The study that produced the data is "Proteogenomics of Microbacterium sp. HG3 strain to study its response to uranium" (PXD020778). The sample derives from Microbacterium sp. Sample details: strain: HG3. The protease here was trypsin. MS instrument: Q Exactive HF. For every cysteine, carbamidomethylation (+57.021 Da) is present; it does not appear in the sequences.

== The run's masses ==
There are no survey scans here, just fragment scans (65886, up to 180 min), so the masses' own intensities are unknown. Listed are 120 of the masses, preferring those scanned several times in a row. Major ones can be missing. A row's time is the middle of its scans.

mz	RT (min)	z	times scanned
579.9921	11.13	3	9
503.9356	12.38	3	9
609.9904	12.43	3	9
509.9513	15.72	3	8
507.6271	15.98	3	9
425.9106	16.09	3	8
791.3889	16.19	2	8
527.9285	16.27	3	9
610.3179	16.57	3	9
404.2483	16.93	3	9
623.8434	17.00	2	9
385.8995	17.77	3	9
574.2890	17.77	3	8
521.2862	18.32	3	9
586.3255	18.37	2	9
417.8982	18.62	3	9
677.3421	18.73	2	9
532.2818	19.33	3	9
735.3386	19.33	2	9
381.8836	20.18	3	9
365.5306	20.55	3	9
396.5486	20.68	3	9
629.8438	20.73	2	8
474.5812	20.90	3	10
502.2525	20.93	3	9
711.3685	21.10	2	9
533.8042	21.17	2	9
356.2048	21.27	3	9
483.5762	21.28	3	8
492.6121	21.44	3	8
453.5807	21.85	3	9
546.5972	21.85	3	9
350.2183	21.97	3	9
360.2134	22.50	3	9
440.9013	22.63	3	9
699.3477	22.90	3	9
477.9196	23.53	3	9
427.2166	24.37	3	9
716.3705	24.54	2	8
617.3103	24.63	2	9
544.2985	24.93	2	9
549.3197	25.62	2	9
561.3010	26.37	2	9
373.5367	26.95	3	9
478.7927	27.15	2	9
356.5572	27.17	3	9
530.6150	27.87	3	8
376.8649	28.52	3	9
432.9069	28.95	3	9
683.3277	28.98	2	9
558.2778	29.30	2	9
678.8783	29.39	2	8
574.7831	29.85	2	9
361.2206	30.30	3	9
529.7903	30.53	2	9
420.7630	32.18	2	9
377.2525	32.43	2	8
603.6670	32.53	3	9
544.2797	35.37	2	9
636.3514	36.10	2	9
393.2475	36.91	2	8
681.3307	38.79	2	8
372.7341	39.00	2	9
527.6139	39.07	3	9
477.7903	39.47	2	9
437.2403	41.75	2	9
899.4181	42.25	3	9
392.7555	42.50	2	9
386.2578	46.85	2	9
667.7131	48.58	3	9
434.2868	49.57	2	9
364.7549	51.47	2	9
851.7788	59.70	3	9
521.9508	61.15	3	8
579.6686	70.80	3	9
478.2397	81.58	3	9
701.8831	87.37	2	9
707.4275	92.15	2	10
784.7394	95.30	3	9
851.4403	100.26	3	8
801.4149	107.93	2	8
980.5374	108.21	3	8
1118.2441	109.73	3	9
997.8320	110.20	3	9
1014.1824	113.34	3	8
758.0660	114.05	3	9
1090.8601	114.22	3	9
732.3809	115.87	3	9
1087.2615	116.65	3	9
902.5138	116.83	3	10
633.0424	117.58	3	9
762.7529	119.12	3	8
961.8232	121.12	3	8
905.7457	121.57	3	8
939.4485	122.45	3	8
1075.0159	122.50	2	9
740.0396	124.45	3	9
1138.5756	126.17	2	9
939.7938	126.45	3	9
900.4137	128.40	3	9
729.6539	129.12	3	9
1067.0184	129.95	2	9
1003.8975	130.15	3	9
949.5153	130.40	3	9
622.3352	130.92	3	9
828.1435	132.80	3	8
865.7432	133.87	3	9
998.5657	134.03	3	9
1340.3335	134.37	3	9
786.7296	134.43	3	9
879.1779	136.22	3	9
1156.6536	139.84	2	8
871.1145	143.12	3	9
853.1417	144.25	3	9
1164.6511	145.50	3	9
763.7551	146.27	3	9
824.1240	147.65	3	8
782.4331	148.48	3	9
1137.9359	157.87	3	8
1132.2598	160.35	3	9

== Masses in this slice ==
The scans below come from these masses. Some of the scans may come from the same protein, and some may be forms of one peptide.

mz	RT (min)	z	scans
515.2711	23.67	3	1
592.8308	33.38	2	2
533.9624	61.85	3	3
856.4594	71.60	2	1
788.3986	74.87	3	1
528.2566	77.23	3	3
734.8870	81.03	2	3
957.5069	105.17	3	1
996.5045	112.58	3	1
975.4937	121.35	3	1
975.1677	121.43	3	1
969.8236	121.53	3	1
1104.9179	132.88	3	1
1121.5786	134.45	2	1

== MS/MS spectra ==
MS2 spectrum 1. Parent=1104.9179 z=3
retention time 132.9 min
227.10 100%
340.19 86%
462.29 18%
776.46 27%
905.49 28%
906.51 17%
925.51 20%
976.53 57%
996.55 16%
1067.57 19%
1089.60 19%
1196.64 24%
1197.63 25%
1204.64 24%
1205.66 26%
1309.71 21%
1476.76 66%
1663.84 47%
Sequence: AASGQVINALAAQ[Deamidated]LPELWGGSADLAESNLTTIK isolated at M+2 (70%); else AASGQVINALAAQLPELWGGSADLAESNLTTIK isolated at M+3 (20%)
A deamidated peptide is hard to tell from a heavier isotope of the unmodified one.
What each peak is (top candidate): y4 462.29; y7 776.46; y8 905.49; y9 976.53; y10 1089.60; y11 1204.64; y15 1476.76; b10 925.51; b11 996.55; b12 1067.57; b13 1196.64; b14 1309.71; internal PE 227.10; internal Q[Deamidated]LP 340.19; b13 M+1 1197.63

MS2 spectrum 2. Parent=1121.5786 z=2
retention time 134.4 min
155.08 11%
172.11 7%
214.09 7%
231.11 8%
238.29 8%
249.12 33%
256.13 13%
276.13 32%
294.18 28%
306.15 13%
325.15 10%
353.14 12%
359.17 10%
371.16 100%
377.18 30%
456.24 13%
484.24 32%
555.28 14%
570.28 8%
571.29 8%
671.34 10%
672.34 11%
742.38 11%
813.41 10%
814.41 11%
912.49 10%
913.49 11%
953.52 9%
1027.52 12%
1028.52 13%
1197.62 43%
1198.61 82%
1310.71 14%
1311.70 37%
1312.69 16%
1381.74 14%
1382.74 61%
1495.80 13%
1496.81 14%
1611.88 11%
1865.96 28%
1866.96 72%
Sequence: unidentified
Some peaks fit a peptide that may have been co-isolated: AGFTPGTDIALGLDVAATEFFK (2+, m/z 1121.08): b3 276.13; y2 294.18; b4 377.18; y5 671.34; y6 742.38; y7 813.41; y11 1197.62; y13 1381.74

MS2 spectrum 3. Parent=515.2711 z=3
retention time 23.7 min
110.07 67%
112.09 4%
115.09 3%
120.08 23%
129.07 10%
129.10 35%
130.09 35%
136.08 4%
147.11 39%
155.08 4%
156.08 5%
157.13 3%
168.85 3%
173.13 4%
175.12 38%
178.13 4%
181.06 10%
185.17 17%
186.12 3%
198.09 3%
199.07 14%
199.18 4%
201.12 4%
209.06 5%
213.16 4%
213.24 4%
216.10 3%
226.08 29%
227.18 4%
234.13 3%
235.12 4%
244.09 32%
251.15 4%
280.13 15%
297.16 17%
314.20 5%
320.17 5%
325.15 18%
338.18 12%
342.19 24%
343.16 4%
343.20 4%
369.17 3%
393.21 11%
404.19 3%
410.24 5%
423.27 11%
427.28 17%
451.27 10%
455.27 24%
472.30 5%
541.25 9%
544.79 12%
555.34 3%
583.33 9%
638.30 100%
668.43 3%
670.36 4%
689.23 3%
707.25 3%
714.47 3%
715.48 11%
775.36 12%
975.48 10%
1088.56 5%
Sequence: ENVILSLHPHNDR (99%)
Protein: 2-isopropylmalate synthase (leuA, A0AAJ5VDW3, Microbacterium maritypicum)
What each peak is: y1 175.12; y3 404.19; y4 541.25; y5 638.30; y6 775.36; y8 975.48; y9 1088.56; y9²⁺ 544.79; b2 244.09; b3 343.16; b2-H2O 226.08; b3-H2O 325.15; a2 216.10; internal LS-CO 173.13; internal VI-CO 185.17; internal IL-CO 199.18; internal LS 201.12; internal VI 213.16; internal IL 227.18; internal HP 235.12; internal LH 251.15; internal SLH-H2O 320.17; internal SLH 338.18; internal LSLH 451.27; imm(H) 110.07; imm(R-NH3) 112.09

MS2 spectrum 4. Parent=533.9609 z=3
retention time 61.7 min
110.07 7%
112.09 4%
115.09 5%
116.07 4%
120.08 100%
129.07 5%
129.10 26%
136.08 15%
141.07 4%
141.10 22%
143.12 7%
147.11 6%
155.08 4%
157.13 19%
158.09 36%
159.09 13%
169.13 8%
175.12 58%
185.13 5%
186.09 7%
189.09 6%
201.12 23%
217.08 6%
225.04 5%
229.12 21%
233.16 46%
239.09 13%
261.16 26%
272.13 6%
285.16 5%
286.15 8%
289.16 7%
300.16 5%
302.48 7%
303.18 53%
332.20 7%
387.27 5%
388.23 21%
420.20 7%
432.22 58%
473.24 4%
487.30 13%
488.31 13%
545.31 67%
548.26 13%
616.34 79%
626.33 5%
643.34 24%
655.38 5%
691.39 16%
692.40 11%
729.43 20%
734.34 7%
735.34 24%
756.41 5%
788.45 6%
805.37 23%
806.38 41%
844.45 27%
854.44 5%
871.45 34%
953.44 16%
Sequence: TDKQGIIDIALEGAR (99%)
Protein: 2-isopropylmalate synthase (leuA, A0AAJ5VDW3, Microbacterium maritypicum)
What each peak is: y1 175.12; y3 303.18; y4 432.22; y5 545.31; y6 616.34; y7 729.43; y8 844.45; y13²⁺ 692.40; b2 217.08; b4 473.24; b6 643.34; b8 871.45; y1-NH3 158.09; y3-NH3 286.15; a2 189.09; internal GA 129.07; internal IA-CO 157.13; internal IA 185.13; internal QG 186.09; internal ID-CO 201.12; internal ID 229.12; internal DIA 300.16; imm(R-NH3) 112.09
Probably mixed in: IFAWQGMGR (2+, m/z 533.27): b2 261.16; b3 332.20; y4 420.20; y5 548.26; y6 734.34

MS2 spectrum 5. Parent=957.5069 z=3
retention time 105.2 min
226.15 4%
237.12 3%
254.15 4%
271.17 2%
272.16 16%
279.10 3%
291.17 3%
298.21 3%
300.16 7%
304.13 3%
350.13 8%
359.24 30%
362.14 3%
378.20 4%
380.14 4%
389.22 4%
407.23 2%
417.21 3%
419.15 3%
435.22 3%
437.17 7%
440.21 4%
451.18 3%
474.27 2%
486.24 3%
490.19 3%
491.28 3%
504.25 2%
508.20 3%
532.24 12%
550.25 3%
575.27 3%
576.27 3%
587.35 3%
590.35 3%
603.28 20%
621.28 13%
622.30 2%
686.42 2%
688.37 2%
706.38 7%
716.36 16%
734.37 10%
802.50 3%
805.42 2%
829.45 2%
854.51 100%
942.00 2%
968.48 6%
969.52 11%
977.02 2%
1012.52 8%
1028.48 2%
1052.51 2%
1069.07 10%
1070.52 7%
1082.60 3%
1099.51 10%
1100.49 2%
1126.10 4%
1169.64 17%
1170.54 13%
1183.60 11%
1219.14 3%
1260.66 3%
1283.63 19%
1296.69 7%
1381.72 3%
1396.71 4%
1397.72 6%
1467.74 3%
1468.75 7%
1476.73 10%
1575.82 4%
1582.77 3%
Sequence: LGTYDAIIAAAADRSPDSIDPAVLDALR (90%)
Protein: rRNA small subunit methyltransferase B (F6W70_08435, A0AAD3X637, Microbacterium maritypicum)
What each peak is: y3 359.24; y4 474.27; y5 587.35; y6 686.42; y8 854.51; y9 969.52; y11 1169.64; y13 1381.72; y14 1468.75; y19²⁺ 977.02; y20²⁺ 1012.52; y21²⁺ 1069.07; b3 272.16; b4 435.22; b5 550.25; b6 621.28; b7 734.37; y2-NH3 271.17; y19-NH3²⁺ 968.48; b3-H2O 254.15; b4-H2O 417.21; b5-H2O 532.24; b6-H2O 603.28; b7-H2O 716.36; b8-H2O 829.45; b26-NH3²⁺ 1283.63; a4 407.23; a7 706.38; internal YD 279.10; internal AII 298.21; internal DAI 300.16; internal YDA 350.13; internal TYD-H2O 362.14; internal TYD 380.14; internal GTYD 437.17; internal TYDA 451.18
Probably mixed in: LNDDRGTLAGGLIVSEDDEVLVVLSSGK (3+, m/z 957.84): y3 291.17; y4 378.20; y5 491.28; y6 590.35; y8 802.50; b11 1070.52; b12 1183.60; b13 1296.69

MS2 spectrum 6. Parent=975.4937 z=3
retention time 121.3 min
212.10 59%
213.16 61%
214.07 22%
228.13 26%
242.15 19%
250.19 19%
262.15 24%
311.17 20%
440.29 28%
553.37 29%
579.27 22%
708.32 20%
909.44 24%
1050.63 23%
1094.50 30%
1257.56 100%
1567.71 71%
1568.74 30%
Sequence: VIINLPATVEM[Oxidation]ASPNVYADSIEWMSR isolated at M+2 (90%)
Protein: 2-isopropylmalate synthase (leuA, A0AAJ5VDW3, Microbacterium maritypicum)
What each peak is: y2 262.15; y4 579.27; y5 708.32; y9 1094.50; y10 1257.56; y13 1567.71; b2 213.16; b4 440.29; b5 553.37; b10 1050.63; internal PN 212.10; internal IN 228.13; internal PNV 311.17

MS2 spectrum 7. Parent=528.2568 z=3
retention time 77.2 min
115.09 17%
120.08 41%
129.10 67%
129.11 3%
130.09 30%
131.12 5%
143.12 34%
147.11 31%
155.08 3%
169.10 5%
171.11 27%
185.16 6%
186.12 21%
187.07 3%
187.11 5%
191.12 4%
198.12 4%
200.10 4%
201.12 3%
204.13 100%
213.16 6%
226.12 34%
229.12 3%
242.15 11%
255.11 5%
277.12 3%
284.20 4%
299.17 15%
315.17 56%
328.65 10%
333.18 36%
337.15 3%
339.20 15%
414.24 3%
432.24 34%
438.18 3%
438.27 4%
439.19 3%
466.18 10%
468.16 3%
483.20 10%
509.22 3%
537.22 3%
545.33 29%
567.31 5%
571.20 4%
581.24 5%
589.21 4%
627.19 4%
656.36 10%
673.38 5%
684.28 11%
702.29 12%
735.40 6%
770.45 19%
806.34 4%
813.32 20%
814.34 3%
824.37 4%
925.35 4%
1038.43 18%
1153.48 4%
Sequence: KGFEAM[Oxidation]EARAAAEGK isolated at M+1 (30%); else anything else (70%)
Protein: a variant or close relative of 2-isopropylmalate synthase (leuA, A0AAJ5VDW3, Microbacterium maritypicum), if the peptide is right
What each peak is: y1 147.11; y2 204.13; y3 333.18; b2 186.12; y1-H2O 129.10; y1-NH3 130.09; y2-NH3 187.11; y3-H2O 315.17; b2-NH3 169.10; imm(F) 120.08; imm(R) 129.11

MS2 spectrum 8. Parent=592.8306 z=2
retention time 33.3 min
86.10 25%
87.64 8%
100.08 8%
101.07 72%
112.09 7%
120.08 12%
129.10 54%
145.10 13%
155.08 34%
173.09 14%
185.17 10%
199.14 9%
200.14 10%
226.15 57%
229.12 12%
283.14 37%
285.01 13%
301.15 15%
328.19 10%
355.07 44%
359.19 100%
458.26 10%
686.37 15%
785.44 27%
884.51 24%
Sequence: ATQVVVEVPKD (99%)
What each peak is: y3 359.19; y4 458.26; y6 686.37; y7 785.44; y8 884.51; b2 173.09; b3 301.15; b2-H2O 155.08; b3-H2O 283.14; a2 145.10; internal VV 199.14; internal PK 226.15; internal VE 229.12; internal VVE 328.19; imm(Q) 101.07

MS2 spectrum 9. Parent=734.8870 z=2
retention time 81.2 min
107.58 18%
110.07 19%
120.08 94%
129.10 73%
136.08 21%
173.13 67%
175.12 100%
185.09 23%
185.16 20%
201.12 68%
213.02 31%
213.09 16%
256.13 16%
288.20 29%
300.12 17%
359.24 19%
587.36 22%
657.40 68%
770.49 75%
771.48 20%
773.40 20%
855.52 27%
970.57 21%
Sequence: SPDSIDPAVLDALR (90%)
Protein: rRNA small subunit methyltransferase B (F6W70_08435, A0AAD3X637, Microbacterium maritypicum)
What each peak is: y1 175.12; y2 288.20; y3 359.24; y5 587.36; b2 185.09; b3 300.12

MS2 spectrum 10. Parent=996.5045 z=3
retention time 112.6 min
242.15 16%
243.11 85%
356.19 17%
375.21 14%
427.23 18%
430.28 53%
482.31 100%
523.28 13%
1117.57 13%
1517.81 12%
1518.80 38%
Sequence: NAGLALVDTPYLGFLDGDDELRPDALAR (60%); else anything else (40%)
What each peak is: y4 430.28; y20²⁺ 1117.57; b3 243.11; b4 356.19; b5 427.23; b6-NH3 523.28; internal AGL 242.15

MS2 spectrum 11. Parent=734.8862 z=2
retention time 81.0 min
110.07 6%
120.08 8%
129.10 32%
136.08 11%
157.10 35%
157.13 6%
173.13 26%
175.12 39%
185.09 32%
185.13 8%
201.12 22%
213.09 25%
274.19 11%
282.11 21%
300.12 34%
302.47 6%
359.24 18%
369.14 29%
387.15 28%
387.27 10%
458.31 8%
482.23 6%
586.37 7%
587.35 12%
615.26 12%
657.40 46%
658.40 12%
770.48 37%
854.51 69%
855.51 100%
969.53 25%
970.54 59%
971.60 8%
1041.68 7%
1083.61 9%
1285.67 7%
The same precursor as scan 9 and at about the same time. The peaks in common include scan 9's b2, b3, y1, y3 and y5.
Sequence: SPDSIDPAVLDALR (99%)
Protein: rRNA small subunit methyltransferase B (F6W70_08435, A0AAD3X637, Microbacterium maritypicum)
What each peak is: y1 175.12; y3 359.24; y5 587.35; y8 854.51; y9 969.53; b2 185.09; b3 300.12; b4 387.15; b6 615.26; b3-H2O 282.11; b4-H2O 369.14; b5-H2O 482.23; a2 157.10; internal AL-CO 157.13; internal SI-CO 173.13; internal AL 185.13; internal SI 201.12; internal PD 213.09

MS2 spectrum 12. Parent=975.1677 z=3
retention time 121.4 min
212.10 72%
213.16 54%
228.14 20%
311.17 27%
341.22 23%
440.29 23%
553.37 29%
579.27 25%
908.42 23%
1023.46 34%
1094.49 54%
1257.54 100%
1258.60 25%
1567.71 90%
Sequence: VILNLPATVEMATPNVYADSIEWMSR isolated at M+3 (90%)
Protein: a variant or close relative of 2-isopropylmalate synthase (leuA, A0AAJ5VDW3, Microbacterium maritypicum)
What each peak is: y4 579.27; y7 908.42; y8 1023.46; y9 1094.49; y10 1257.54; y13 1567.71; b2 213.16; b4 440.29; b5 553.37; internal PN 212.10; internal LN 228.14; internal PNV 311.17; internal ILN 341.22

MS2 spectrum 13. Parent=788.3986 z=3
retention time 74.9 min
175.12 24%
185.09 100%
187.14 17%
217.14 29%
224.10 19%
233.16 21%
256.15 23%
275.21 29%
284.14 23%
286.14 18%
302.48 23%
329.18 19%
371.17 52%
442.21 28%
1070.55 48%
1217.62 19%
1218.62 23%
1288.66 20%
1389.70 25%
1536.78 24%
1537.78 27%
Sequence: SPWAGDLVFTAFSGSHQDAIKK isolated at M+1 (90%)
Protein: 2-isopropylmalate synthase (leuA, A0AAJ5VDW3, Microbacterium maritypicum)
What each peak is: y2 275.21; y10 1070.55; y11 1217.62; y12 1288.66; y13 1389.70; y14 1536.78; b2 185.09; b3 371.17; b4 442.21; internal PW-CO 256.15; internal PW 284.14; internal GDL 286.14; y11 M+1 1218.62; y14 M+1 1537.78

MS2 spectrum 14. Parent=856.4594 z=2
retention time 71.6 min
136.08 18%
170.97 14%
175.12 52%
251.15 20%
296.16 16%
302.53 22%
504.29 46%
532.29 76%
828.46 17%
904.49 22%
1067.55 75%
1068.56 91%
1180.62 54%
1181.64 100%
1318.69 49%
Sequence: [Gln->pyro-Glu]-QAIVHLYNSTSVLQR (90%)
Protein: 2-isopropylmalate synthase (leuA, A0AAJ5VDW3, Microbacterium maritypicum)
What each peak is: y1 175.12; y8 904.49; y9 1067.55; y10 1180.62; b3 296.16; b5 532.29; a5 504.29; internal HL 251.15; imm(Y) 136.08; y9 M+1 1068.56

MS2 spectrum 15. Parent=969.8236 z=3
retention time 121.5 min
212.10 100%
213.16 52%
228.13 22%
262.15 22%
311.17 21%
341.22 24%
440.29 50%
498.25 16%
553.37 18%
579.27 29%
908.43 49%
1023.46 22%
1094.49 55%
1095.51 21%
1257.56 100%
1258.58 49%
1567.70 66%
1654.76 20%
Sequence: VIINLPATVEMASPNVYADSIEWMSR isolated at M+1 (90%)
Protein: 2-isopropylmalate synthase (leuA, A0AAJ5VDW3, Microbacterium maritypicum)
What each peak is: y2 262.15; y4 579.27; y7 908.43; y8 1023.46; y9 1094.49; y10 1257.56; y13 1567.70; y14 1654.76; b2 213.16; b4 440.29; b5 553.37; internal PN 212.10; internal IN 228.13; internal PNV 311.17; internal IIN 341.22; internal PATVE 498.25

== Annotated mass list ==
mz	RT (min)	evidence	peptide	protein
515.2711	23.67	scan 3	ENVILSLHPHNDR	leuA
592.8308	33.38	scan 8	ATQVVVEVPKD	-
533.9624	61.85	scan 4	TDKQGIIDIALEGAR	leuA
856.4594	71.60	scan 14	[Gln->pyro-Glu]-QAIVHLYNSTSVLQR	leuA
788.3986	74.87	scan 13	SPWAGDLVFTAFSGSHQDAIKK isolated at M+1	leuA
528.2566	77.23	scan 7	KGFEAM[Oxidation]EARAAAEGK isolated at M+1 (only a guess)	a variant or close relative of leuA, if the peptide is right
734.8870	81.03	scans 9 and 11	SPDSIDPAVLDALR	rRNA small subunit methyltransferase B (A0AAD3X637)
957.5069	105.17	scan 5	LGTYDAIIAAAADRSPDSIDPAVLDALR	rRNA small subunit methyltransferase B (A0AAD3X637)
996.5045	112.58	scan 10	NAGLALVDTPYLGFLDGDDELRPDALAR (uncertain)	-
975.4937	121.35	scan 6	VIINLPATVEM[Oxidation]ASPNVYADSIEWMSR isolated at M+2	leuA
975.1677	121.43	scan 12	VILNLPATVEMATPNVYADSIEWMSR isolated at M+3	a variant or close relative of leuA
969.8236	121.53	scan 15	VIINLPATVEMASPNVYADSIEWMSR isolated at M+1	leuA
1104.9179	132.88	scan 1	AASGQVINALAAQ[Deamidated]LPELWGGSADLAESNLTTIK isolated at M+2 (uncertain)	-
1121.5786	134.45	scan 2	no label	-

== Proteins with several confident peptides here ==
- Scans 3, 4, 6, 12, 13, 14 and 15: 6 peptides of 2-isopropylmalate synthase (leuA, A0AAJ5VDW3, Microbacterium maritypicum) or of its close relatives. Scan 7 may belong here too.
- Scans 5, 9 and 11: 2 peptides of rRNA small subunit methyltransferase B (F6W70_08435, A0AAD3X637, Microbacterium maritypicum). These scans cover residues 54-81 of its 462 residues.